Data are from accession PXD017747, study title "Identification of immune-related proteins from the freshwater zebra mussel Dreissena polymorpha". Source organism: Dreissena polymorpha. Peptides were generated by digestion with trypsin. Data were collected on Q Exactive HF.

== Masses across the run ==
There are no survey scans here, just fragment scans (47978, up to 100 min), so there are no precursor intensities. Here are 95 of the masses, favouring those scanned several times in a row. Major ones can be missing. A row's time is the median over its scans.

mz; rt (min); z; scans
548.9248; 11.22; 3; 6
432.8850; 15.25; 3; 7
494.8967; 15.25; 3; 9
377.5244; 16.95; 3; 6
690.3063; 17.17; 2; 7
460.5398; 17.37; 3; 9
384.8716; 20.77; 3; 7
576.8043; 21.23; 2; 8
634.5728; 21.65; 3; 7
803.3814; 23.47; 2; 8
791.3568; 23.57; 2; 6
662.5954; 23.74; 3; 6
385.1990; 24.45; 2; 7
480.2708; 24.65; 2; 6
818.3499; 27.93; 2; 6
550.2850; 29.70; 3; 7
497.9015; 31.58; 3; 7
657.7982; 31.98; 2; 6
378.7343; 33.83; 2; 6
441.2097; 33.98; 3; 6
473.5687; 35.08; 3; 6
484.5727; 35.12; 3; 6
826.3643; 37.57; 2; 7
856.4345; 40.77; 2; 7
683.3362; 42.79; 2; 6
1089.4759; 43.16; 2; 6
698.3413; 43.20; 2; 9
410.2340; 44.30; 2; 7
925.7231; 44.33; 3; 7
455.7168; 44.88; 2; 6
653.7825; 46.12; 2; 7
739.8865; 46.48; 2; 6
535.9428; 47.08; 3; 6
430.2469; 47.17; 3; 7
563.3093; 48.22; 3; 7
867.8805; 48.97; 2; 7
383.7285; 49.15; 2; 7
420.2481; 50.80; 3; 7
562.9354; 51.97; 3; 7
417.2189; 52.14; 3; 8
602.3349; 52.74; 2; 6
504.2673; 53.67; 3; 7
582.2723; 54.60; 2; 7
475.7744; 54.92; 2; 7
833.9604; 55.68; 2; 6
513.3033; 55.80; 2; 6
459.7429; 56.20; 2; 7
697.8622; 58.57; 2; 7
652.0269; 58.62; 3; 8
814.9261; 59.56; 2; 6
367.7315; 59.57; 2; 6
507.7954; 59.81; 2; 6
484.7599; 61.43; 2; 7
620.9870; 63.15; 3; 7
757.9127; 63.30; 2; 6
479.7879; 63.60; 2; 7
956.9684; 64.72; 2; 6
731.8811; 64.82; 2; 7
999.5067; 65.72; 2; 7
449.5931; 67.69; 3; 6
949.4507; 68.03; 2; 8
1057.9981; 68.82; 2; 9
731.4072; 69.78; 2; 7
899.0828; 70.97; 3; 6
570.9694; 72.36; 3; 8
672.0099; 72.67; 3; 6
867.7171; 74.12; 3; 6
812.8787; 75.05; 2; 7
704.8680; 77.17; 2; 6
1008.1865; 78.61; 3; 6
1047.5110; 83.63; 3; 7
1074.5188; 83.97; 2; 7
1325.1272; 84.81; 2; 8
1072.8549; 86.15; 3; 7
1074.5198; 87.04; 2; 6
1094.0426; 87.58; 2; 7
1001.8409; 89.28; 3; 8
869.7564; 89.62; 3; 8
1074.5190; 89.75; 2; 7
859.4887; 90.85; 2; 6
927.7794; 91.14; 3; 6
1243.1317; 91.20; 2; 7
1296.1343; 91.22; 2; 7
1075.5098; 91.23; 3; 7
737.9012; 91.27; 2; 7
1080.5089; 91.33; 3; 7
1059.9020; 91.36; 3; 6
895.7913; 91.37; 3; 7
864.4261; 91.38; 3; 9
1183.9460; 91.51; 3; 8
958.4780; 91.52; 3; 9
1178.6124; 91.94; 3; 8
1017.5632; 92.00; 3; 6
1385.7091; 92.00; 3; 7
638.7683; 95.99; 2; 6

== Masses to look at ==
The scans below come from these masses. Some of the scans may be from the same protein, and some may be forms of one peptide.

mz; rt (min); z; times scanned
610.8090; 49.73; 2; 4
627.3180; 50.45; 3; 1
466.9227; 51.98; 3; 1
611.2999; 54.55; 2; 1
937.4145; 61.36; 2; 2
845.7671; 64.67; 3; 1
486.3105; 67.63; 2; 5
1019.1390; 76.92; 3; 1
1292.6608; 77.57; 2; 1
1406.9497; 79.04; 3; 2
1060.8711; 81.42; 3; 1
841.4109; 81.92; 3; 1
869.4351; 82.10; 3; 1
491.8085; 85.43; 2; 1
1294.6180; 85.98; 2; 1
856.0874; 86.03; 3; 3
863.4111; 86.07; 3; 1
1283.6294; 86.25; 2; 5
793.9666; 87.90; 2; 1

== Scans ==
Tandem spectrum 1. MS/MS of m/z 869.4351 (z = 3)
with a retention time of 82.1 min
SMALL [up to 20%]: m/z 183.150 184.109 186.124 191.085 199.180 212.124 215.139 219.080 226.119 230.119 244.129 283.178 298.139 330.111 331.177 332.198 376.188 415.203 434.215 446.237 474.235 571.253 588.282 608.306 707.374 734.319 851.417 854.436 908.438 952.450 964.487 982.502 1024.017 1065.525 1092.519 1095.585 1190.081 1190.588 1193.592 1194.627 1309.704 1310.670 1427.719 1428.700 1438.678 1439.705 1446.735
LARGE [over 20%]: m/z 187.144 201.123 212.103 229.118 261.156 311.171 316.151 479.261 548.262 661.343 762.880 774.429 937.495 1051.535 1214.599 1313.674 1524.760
Hits:
1) VESMLTLNSANHDVLQFVEFANK (very high)
Fragment annotation:
201.123	a2+
229.118	b2+
244.129	y2-NH3+
261.156	y2+
298.139	b3-H2O+
316.151	b3+
332.198	y3+
376.188	int(FVE)
479.261	y4+
608.306	y5+
707.374	y6+
851.417	y15-NH3++
854.436	y7+
908.438	y16-NH3++
964.487	y8-H2O+
982.502	y8+
1024.017	y18++
1095.585	y9+
1446.735	y12+
Probable second peptide in the scan: TLPNVYNYLINC(cam)VR, 2+, precursor 869.95. Ions: b2+ 215.139, y4+ 548.262, y5+ 661.343, y6+ 774.429, y7+ 937.495, y8+ 1051.535, y9+ 1214.599, y10+ 1313.674, y11+ 1427.719, y12+ 1524.760

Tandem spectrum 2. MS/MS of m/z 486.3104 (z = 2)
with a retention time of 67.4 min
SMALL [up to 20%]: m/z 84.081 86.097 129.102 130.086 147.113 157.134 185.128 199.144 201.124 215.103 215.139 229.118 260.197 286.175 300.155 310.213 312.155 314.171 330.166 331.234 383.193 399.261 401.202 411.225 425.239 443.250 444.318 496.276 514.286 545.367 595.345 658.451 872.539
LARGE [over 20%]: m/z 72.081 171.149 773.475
Hits:
1) VVDLTLAIK (very high)
Fragment annotation:
72.081	imm. V
84.081	imm. K-NH3
86.097	imm. L/I
129.102	y1-H2O+
130.086	y1-NH3+
147.113	y1+
157.134	int(LA-CO)
171.149	a2+
185.128	int(LA)
199.144	b2+
201.124	int(DL-CO)
215.103	int(VD)
215.139	int(LT)
229.118	int(DL)
260.197	y2+
286.175	a3+
312.155	int(DLT-H2O)
314.171	b3+
330.166	int(DLT)
331.234	y3+
399.261	int(LTLA)
443.250	int(DLTL)
444.318	y4+
545.367	y5+
658.451	y6+
773.475	y7+
872.539	y8+

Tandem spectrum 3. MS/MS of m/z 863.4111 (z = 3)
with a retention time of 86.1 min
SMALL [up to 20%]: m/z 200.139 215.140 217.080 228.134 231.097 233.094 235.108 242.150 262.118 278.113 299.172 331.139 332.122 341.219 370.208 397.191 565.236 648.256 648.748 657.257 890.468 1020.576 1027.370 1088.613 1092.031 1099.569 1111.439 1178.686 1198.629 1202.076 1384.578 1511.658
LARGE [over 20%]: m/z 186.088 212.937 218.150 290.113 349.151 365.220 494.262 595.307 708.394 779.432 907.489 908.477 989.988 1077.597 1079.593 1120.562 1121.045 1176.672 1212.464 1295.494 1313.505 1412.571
Hits:
1) NAYGGFYSSQDTVVGLQALTEFAK with a sodium ion in place of a proton (+21.982 Da); the site is not settled (high)
Fragment annotation:
186.088	b2+
200.139	y2-H2O+
215.140	int(LT)
218.150	y2+
231.097	int(TE)
235.108	int(AY)
242.150	int(LQ)
262.118	int(GGF)
278.113	int(YGG)
299.172	int(GLQ)
331.139	b3-H2O+
332.122	b3-NH3+
349.151	b3+
365.220	y3+
370.208	int(GLQA)
494.262	y4+
595.307	y5+
708.394	y6+
779.432	y7+
890.468	y8-NH3+
907.489	y8+
989.988	y18++
1020.576	y9+
1077.597	y10+
1092.031	y20++
1176.672	y11+
1202.076	y22++
1212.464	b11+
1295.494	b12-H2O+
1313.505	b12+
1384.578	a13+
1412.571	b13+
1511.658	b14+

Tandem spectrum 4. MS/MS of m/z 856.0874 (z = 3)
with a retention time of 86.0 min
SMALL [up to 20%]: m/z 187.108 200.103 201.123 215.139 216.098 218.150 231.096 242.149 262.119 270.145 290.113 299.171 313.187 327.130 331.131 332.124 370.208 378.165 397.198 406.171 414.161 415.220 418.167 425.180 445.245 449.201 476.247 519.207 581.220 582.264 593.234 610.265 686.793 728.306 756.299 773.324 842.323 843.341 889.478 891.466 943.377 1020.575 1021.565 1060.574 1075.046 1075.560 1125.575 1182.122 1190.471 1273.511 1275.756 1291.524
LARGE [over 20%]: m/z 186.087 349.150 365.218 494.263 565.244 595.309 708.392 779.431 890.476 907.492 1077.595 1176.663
Relative to scan 3, this peptide measures about 21.97 Da lighter. The peaks in common include scan 3's y4+, y5+, y6+, y7+, y8+, y9+, y10+ and y11+. Moved by the same mass: scan 3's b11+ to 1190.471, b12+ to 1291.524.
Hits:
1) NAYGGFYSSQDTVVGLQALTEFAK (very high)
Fragment annotation:
186.087	b2+
200.103	int(QA)
201.123	y2-NH3+
215.139	int(LT)
216.098	int(SQ)
218.150	y2+
231.096	int(TE)
242.149	int(LQ)
262.119	int(GGF)
299.171	int(GLQ)
313.187	int(LQA)
332.124	b3-NH3+
349.150	b3+
365.218	y3+
370.208	int(GLQA)
378.165	int(TEF)
406.171	b4+
415.220	int(DTVV)
425.180	int(YGGF)
445.245	y8-H2O++
449.201	int(TEFA)
476.247	y4-H2O+
494.263	y4+
582.264	a6+
593.234	b6-NH3+
595.309	y5+
610.265	b6+
708.392	y6+
756.299	b7-NH3+
773.324	b7+
779.431	y7+
843.341	b8-NH3+
889.478	y8-H2O+
907.492	y8+
1020.575	y9+
1060.574	y10-NH3+
1077.595	y10+
1176.663	y11+
1190.471	b11+
1273.511	b12-H2O+
1291.524	b12+

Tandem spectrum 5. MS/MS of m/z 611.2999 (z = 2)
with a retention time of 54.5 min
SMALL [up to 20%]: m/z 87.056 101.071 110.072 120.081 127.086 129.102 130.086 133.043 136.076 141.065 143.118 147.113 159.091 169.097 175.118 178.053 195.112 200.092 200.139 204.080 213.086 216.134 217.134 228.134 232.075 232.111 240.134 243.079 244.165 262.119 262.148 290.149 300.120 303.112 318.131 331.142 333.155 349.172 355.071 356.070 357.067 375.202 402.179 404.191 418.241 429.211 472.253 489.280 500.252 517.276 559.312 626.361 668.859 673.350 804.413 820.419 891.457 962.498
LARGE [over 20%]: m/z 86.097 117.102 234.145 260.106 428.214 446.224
Hits:
1) VC(cam)AAFNIPN(deam)SK (very high)
Fragment annotation:
86.097	imm. L/I
87.056	imm. N
120.081	imm. F
129.102	y1-H2O+
130.086	y1-NH3+
133.043	imm. C(cam)
147.113	y1+
200.139	int(NI-CO)
204.080	int(C(cam)A-CO)
213.086	int(PN(deam))
216.134	y2-H2O+
228.134	int(NI)
232.075	int(C(cam)A)
232.111	a2+
234.145	y2+
260.106	b2+
262.119	int(FN)
290.149	int(AAF)
300.120	int(PN(deam)S)
303.112	int(C(cam)AA)
331.142	b3+
333.155	int(AFN)
349.172	y3+
375.202	int(FNI)
402.179	b4+
404.191	int(AAFN)
428.214	y4-H2O+
446.224	y4+
472.253	int(FNIP)
559.312	y5+
673.350	y6+
820.419	y7+
891.457	y8+
962.498	y9+

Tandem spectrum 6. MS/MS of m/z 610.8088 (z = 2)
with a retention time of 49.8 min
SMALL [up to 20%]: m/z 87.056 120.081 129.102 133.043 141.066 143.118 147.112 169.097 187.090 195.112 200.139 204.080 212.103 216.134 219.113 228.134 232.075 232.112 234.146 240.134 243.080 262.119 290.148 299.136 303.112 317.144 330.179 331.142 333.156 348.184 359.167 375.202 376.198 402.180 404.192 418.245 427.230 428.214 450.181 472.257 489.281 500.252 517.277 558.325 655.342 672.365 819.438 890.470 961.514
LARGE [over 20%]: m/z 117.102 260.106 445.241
Compared with scan 5, this peptide measures about 0.98 Da lighter. Recurring here: scan 5's b2+, b3+, b4+, y1+ and y2+. Shifted by that mass: scan 5's y3+ to 348.184, y4+ to 445.241, y5+ to 558.325, y6+ to 672.365, y7+ to 819.438.
Hits:
1) VC(cam)AAFNIPNSK (very high)
Fragment annotation:
87.056	imm. N
120.081	imm. F
129.102	y1-H2O+
133.043	imm. C(cam)
147.112	y1+
200.139	int(NI-CO)
204.080	int(C(cam)A-CO)
212.103	int(PN)
216.134	y2-H2O+
219.113	int(AF)
228.134	int(NI)
232.075	int(C(cam)A)
232.112	a2+
234.146	y2+
260.106	b2+
262.119	int(FN)
290.148	int(AAF)
299.136	int(PNS)
303.112	int(C(cam)AA)
330.179	y3-H2O+
331.142	b3+
333.156	int(AFN)
348.184	y3+
375.202	int(FNI)
402.180	b4+
404.192	int(AAFN)
427.230	y4-H2O+
428.214	y4-NH3+
445.241	y4+
450.181	int(C(cam)AAF)
472.257	y9-H2O++
558.325	y5+
655.342	y6-NH3+
672.365	y6+
819.438	y7+
890.470	y8+
961.514	y9+

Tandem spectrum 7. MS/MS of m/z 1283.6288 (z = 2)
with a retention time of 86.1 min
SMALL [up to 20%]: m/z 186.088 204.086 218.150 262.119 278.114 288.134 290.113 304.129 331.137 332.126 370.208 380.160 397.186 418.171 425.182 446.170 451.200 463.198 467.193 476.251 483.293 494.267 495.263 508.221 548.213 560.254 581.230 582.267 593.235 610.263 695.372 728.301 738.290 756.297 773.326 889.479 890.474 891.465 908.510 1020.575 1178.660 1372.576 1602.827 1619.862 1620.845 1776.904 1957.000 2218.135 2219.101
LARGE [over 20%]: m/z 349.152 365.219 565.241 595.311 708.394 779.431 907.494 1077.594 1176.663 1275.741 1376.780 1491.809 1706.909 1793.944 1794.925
The same neutral mass as scan 4, at another charge and at about the same time. The peaks in common include scan 4's y4+, y5+, y6+, y7+, y8+, y9+, y10+ and y11+.
Hits:
1) NAYGGFYSSQDTVVGLQALTEFAK (very high)
Fragment annotation:
186.088	b2+
218.150	y2+
262.119	int(GGF)
278.114	int(YGG)
331.137	b3-H2O+
332.126	b3-NH3+
349.152	b3+
365.219	y3+
370.208	int(GLQA)
425.182	int(YGGF)
446.170	b5-NH3+
463.198	b5+
476.251	y4-H2O+
494.267	y4+
582.267	a6+
593.235	b6-NH3+
595.311	y5+
610.263	b6+
708.394	y6+
756.297	b7-NH3+
773.326	b7+
779.431	y7+
889.479	y8-H2O+
890.474	y8-NH3+
907.494	y8+
1020.575	y9+
1077.594	y10+
1176.663	y11+
1275.741	y12+
1372.576	b13-H2O+
1376.780	y13+
1491.809	y14+
1602.827	y15-NH3+
1619.862	y15+
1706.909	y16+
1776.904	y17-NH3+
1793.944	y17+
1957.000	y18+

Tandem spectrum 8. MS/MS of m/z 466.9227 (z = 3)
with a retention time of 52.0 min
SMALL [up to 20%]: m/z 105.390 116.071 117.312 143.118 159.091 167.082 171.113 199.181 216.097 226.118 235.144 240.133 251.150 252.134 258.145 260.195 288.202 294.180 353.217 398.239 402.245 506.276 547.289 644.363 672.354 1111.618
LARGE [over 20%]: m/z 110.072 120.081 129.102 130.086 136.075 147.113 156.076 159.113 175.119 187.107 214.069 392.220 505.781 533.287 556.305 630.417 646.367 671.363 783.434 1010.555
Hits:
1) VSTTGGLHLMNIR (very high)
Fragment annotation:
110.072	imm. H
143.118	int(GL-CO)
159.113	a2+
171.113	int(GL)
175.119	y1+
187.107	b2+
216.097	int(TGG)
251.150	int(LH)
288.202	y2+
392.220	y6++
402.245	y3+
505.781	y9++
533.287	y4+
556.305	y10++
646.367	y5+
783.434	y6+
1010.555	y9+
1111.618	y10+

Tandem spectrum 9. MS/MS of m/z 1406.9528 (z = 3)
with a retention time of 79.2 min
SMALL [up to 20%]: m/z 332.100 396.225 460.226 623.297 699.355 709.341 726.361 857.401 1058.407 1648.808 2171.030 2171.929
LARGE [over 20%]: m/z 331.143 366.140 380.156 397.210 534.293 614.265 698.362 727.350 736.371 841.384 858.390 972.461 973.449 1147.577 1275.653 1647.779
Hits:
1) AMKEYLPSNLQSEGVC(cam)TSC(cam)PNC(cam)C(cam)SAANTVPLANC(cam)GIM(ox)P at M+1 (low)
Fragment annotation:
331.143	int(C(cam)GI)
396.225	int(PLAN)
460.226	b4+
534.293	int(KEYL)
623.297	b5+
736.371	b6+
1147.577	b10+
1275.653	b11+
1647.779	b15+

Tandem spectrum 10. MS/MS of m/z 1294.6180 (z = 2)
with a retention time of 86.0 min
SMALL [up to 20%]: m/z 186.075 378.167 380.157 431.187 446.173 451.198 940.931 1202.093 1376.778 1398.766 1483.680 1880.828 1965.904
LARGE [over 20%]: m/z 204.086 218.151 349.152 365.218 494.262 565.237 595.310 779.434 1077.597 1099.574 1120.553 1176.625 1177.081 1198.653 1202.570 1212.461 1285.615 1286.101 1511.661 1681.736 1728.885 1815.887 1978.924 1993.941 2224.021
Same neutral mass as scan 3, in a different charge state and at about the same time. The peaks in common include scan 3's b14+, y2+, y3+, y4+, y5+, y7+, y10+ and y22++.
Hits:
1) NAYGGFYSSQDTVVGLQALTEFAK and a sodium ion in place of a proton (+21.982 Da), position not fixed by the fragments (high)
Fragment annotation:
218.151	y2+
349.152	b3+
365.218	y3+
378.167	int(TEF)
446.173	b5-NH3+
494.262	y4+
595.310	y5+
779.434	y7+
1077.597	y10+
1120.553	y21++
1202.093	y22++
1212.461	b11+
1285.615	parent-H2O++
1286.101	parent-NH3++
1376.778	y13+
1511.661	b14+
1681.736	b16+
1728.885	y16+
1815.887	y17+
1880.828	b18+
1993.941	b19+
2224.021	b21+

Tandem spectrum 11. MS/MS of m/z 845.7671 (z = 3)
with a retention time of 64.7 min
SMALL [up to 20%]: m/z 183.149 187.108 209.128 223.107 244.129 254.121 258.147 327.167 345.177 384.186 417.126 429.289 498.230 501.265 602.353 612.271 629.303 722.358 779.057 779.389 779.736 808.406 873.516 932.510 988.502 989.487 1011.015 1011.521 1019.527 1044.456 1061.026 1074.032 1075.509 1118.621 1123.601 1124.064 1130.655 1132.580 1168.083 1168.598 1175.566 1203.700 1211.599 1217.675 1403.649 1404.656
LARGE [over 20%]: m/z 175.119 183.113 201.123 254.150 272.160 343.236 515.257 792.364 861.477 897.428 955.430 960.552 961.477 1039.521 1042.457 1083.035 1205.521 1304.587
Hits: none found

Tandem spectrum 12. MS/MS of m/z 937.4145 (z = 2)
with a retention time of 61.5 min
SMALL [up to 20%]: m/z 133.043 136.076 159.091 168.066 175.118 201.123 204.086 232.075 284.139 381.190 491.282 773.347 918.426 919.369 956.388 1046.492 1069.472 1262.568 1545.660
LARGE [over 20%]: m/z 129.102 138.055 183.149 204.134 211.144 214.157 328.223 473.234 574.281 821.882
Hits:
1) AC(cam)PPWSEGAC(cam)AITGPDGK (high)
Fragment annotation:
129.102	y1-H2O+
133.043	imm. C(cam)
159.091	imm. W
204.134	y2+
232.075	b2+
381.190	int(PPW)
473.234	y5+
574.281	y6+
773.347	y15++
821.882	y16++
918.426	y9+
956.388	b9+
1046.492	y11+
1262.568	y13+

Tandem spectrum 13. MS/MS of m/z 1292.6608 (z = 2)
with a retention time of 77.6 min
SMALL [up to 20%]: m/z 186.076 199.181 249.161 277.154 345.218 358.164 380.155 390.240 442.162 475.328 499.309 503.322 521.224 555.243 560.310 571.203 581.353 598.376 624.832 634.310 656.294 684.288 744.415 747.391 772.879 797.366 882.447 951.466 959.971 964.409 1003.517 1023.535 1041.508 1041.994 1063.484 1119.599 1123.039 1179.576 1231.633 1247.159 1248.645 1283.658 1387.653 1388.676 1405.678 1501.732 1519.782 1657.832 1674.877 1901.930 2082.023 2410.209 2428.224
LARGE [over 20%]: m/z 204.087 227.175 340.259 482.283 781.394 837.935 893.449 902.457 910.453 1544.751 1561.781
Hits:
1) LILYYDEIPSEEVC(cam)VYVPARR (very high)
Fragment annotation:
199.181	a2+
227.175	b2+
249.161	int(LY-CO)
277.154	int(LY)
340.259	b3+
358.164	int(DEI)
390.240	int(ILY)
442.162	int(YYD)
475.328	a4+
482.283	y4-NH3+
499.309	y4+
503.322	b4+
521.224	int(YDEI)
555.243	int(LYYD)
571.203	int(YYDE)
581.353	y5-NH3+
598.376	y5+
624.832	y10++
744.415	y6-NH3+
772.879	y13-NH3++
781.394	y13++
837.935	y14++
893.449	y15-H2O++
902.457	y15++
910.453	b7+
951.466	y16-NH3++
959.971	y16++
1003.517	y8-NH3+
1023.535	b8+
1041.508	y17++
1119.599	y9+
1123.039	y18++
1179.576	y19++
1231.633	y10-NH3+
1248.645	y10+
1283.658	parent-H2O++
1544.751	y13-NH3+
1561.781	y13+
1657.832	y14-NH3+
1674.877	y14+
1901.930	y16-NH3+
2082.023	y17+
2410.209	b20+

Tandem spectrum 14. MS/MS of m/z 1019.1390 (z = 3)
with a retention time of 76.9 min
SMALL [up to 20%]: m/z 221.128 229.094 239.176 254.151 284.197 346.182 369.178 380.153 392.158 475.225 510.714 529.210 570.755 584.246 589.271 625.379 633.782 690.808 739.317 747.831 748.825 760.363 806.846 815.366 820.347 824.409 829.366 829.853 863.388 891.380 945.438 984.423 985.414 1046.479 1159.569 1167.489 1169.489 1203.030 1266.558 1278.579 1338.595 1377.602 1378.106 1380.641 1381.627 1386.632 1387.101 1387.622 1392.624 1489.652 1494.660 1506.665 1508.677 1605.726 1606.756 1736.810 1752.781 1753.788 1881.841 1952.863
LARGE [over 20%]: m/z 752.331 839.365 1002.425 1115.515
Hits:
1) GLLPGVDC(cam)PGHAEFVNNYLYSYNEGGGR (very high)
Fragment annotation:
229.094	int(NN)
254.151	int(PGV)
284.197	b3+
346.182	y4+
369.178	int(PGVD)
392.158	int(NNY)
475.225	y5+
529.210	int(PGVDC(cam))
589.271	y6+
752.331	y7+
839.365	y8+
984.423	y9-H2O+
985.414	y9-NH3+
1002.425	y9+
1115.515	y10+
1278.579	y11+
1377.602	y25-H2O++
1378.106	y25-NH3++
1386.632	y25++
1392.624	y12+
1489.652	y13-NH3+
1506.665	y13+
1605.726	y14+
1752.781	y15+
1753.788	y15+ isotope
1881.841	y16+
1952.863	y17+

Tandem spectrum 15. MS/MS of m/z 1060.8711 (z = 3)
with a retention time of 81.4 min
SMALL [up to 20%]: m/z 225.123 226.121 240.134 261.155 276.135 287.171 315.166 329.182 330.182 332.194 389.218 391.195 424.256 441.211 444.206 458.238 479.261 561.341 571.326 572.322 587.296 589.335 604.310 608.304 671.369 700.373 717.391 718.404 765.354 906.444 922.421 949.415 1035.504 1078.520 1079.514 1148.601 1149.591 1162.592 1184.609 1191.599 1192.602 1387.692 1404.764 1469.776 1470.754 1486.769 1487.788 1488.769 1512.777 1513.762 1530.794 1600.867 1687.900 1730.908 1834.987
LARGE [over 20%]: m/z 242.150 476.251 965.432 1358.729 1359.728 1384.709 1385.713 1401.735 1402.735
Hits:
1) TGGVEKVESMLTLNSANHDVLQFVEFANK at M+3 (high)
Fragment annotation:
240.134	y4++
261.155	y2+
287.171	a4+
315.166	b4+
332.194	y3+
444.206	b5+
479.261	y4+
608.304	y5+
671.369	b7+
1162.592	b22++

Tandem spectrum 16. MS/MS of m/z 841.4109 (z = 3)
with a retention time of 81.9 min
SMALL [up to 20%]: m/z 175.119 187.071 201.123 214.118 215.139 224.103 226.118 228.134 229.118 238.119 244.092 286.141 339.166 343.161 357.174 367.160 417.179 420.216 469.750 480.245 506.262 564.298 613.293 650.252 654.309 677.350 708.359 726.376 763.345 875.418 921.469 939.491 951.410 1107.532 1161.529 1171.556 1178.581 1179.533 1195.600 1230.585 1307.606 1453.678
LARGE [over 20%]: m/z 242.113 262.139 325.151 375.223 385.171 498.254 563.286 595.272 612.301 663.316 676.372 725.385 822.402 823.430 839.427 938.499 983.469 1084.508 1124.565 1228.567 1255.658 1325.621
Hits:
1) LSGGDWFTSRTSAC(cam)GLFAVAYPR at M+3 (low)
Fragment annotation:
175.119	y1+
201.123	b2+
506.262	y4+
676.372	y6+
763.345	b7+
823.430	y7+
951.410	b9+
1107.532	b10+

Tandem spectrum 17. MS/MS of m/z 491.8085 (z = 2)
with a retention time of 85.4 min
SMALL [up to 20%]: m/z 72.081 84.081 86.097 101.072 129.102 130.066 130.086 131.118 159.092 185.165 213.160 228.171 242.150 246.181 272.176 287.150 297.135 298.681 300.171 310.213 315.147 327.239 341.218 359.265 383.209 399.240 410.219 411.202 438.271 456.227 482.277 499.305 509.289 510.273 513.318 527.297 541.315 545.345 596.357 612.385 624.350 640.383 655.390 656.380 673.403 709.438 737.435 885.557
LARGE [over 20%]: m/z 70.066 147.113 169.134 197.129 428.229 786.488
Hits:
1) PVLQWLVK (very high)
Fragment annotation:
70.066	imm. P
72.081	imm. V
84.081	imm. K-NH3
86.097	imm. L/I
101.072	imm. Q
129.102	y1-H2O+
130.086	y1-NH3+
147.113	y1+
159.092	imm. W
169.134	a2+
185.165	int(VL-CO)
197.129	b2+
213.160	int(VL)
228.171	y2-H2O+
242.150	int(LQ)
246.181	y2+
272.176	int(WL-CO)
287.150	int(QW-CO)
300.171	int(WL)
310.213	b3+
315.147	int(QW)
341.218	int(VLQ)
359.265	y3+
399.240	int(WLV)
428.229	int(LQW)
438.271	b4+
527.297	int(VLQW)
541.315	int(LQWL)
545.345	y4+
596.357	a5+
624.350	b5+
656.380	y5-NH3+
673.403	y5+
709.438	a6+
737.435	b6+
786.488	y6+
885.557	y7+

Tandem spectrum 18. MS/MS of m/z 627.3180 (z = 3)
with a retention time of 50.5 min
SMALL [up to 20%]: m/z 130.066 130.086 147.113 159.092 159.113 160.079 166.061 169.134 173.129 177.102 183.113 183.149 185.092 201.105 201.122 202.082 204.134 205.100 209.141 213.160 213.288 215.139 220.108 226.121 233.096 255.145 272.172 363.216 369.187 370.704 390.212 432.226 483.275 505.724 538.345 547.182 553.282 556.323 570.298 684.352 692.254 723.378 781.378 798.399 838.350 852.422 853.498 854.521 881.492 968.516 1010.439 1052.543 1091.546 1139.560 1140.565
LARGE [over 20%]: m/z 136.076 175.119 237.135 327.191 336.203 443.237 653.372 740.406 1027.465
Hits:
1) VHVFSNNNDISPLGNPR (very high)
Fragment annotation:
173.129	int(IS-CO)
175.119	y1+
183.113	int(IS-H2O)
185.092	int(SP)
201.122	int(IS)
202.082	int(SN)
209.141	a2+
237.135	b2+
255.145	y2-NH3+
272.172	y2+
327.191	y6++
336.203	b3+
369.187	y3-NH3+
370.704	y7++
443.237	y4+
483.275	b4+
505.724	b9-NH3++
556.323	y5+
570.298	b5+
653.372	y6+
684.352	b6+
723.378	y7-NH3+
740.406	y7+
781.378	b7-NH3+
798.399	b7+
853.498	y8+
968.516	y9+
1010.439	b9-NH3+
1027.465	b9+
1140.565	b10+

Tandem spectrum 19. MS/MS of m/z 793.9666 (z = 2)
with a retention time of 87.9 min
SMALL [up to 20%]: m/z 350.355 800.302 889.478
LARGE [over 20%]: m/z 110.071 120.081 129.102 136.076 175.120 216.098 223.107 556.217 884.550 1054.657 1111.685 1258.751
Hits:
1) SGALFGGLEGIVLVVR (high)
Fragment annotation:
120.081	imm. F
175.120	y1+
216.098	b3+
884.550	y8+
1054.657	y10+
1111.685	y11+
1258.751	y12+

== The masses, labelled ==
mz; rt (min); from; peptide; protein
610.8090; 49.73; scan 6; VC(cam)AAFNIPNSK; Alpha-macroglobulin receptor-binding domain-containing protein (A0A9D4K9B6)
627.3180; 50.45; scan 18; VHVFSNNNDISPLGNPR; Amine oxidase (A0A9D4QP63)
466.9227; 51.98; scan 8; VSTTGGLHLMNIR; Amine oxidase (A0A9D4QP63)
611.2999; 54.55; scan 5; VC(cam)AAFNIPN(deam)SK; Alpha-macroglobulin receptor-binding domain-containing protein (A0A9D4K9B6)
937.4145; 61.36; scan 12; AC(cam)PPWSEGAC(cam)AITGPDGK; MRH domain-containing protein (A0A9D4CJT2)
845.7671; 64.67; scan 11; unlabelled; -
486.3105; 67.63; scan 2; VVDLTLAIK; Alpha-macroglobulin receptor-binding domain-containing protein (A0A9D4K9B6)
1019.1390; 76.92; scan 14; GLLPGVDC(cam)PGHAEFVNNYLYSYNEGGGR; Amine oxidase (A0A9D4QP63)
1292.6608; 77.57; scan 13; LILYYDEIPSEEVC(cam)VYVPARR; Alpha-macroglobulin receptor-binding domain-containing protein (A0A9D4K9B6)
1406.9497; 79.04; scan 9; AMKEYLPSNLQSEGVC(cam)TSC(cam)PNC(cam)C(cam)SAANTVPLANC(cam)GIM(ox)P at M+1 (only a guess); Alpha-macroglobulin receptor-binding domain-containing protein (A0A9D4K9B6), if the peptide is right
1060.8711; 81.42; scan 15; TGGVEKVESMLTLNSANHDVLQFVEFANK at M+3; Alpha-macroglobulin receptor-binding domain-containing protein (A0A9D4K9B6)
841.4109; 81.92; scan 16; LSGGDWFTSRTSAC(cam)GLFAVAYPR at M+3 (uncertain); Phosphatase PP2A regulatory subunit A/Splicing factor 3B subunit 1-like HEAT repeat domain-containing protein (A0A9D4C1Q3), if the peptide is right
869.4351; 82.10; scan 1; VESMLTLNSANHDVLQFVEFANK; Alpha-macroglobulin receptor-binding domain-containing protein (A0A9D4K9B6)
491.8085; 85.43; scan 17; PVLQWLVK; Alpha-macroglobulin receptor-binding domain-containing protein (A0A9D4K9B6)
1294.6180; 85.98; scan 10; NAYGGFYSSQDTVVGLQALTEFAK with a sodium ion in place of a proton (+21.982 Da); the site is not settled; Alpha-macroglobulin receptor-binding domain-containing protein (A0A9D4K9B6)
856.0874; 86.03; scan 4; NAYGGFYSSQDTVVGLQALTEFAK; Alpha-macroglobulin receptor-binding domain-containing protein (A0A9D4K9B6)
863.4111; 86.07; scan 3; NAYGGFYSSQDTVVGLQALTEFAK and a sodium ion in place of a proton (+21.982 Da), position not fixed by the fragments; Alpha-macroglobulin receptor-binding domain-containing protein (A0A9D4K9B6)
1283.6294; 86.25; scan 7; NAYGGFYSSQDTVVGLQALTEFAK; Alpha-macroglobulin receptor-binding domain-containing protein (A0A9D4K9B6)
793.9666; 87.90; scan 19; SGALFGGLEGIVLVVR; Amine oxidase (A0A9D4QP63)

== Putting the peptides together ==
- Scans 1, 2, 3, 4, 5, 6, 7, 10, 13, 15 and 17: 7 peptides of Alpha-macroglobulin receptor-binding domain-containing protein (DPMN_108714, A0A9D4K9B6). These scans cover residues 75-82, 85-108, 114-122, 125-153, 204-214 and 251-271 of its 332 residues. Scan 9 may belong here too.
- Scans 8, 14, 18 and 19: 4 peptides of Amine oxidase (DPMN_110670, A0A9D4QP63). These scans cover residues 398-410, 454-481, 507-522 and 645-661 of its 831 residues.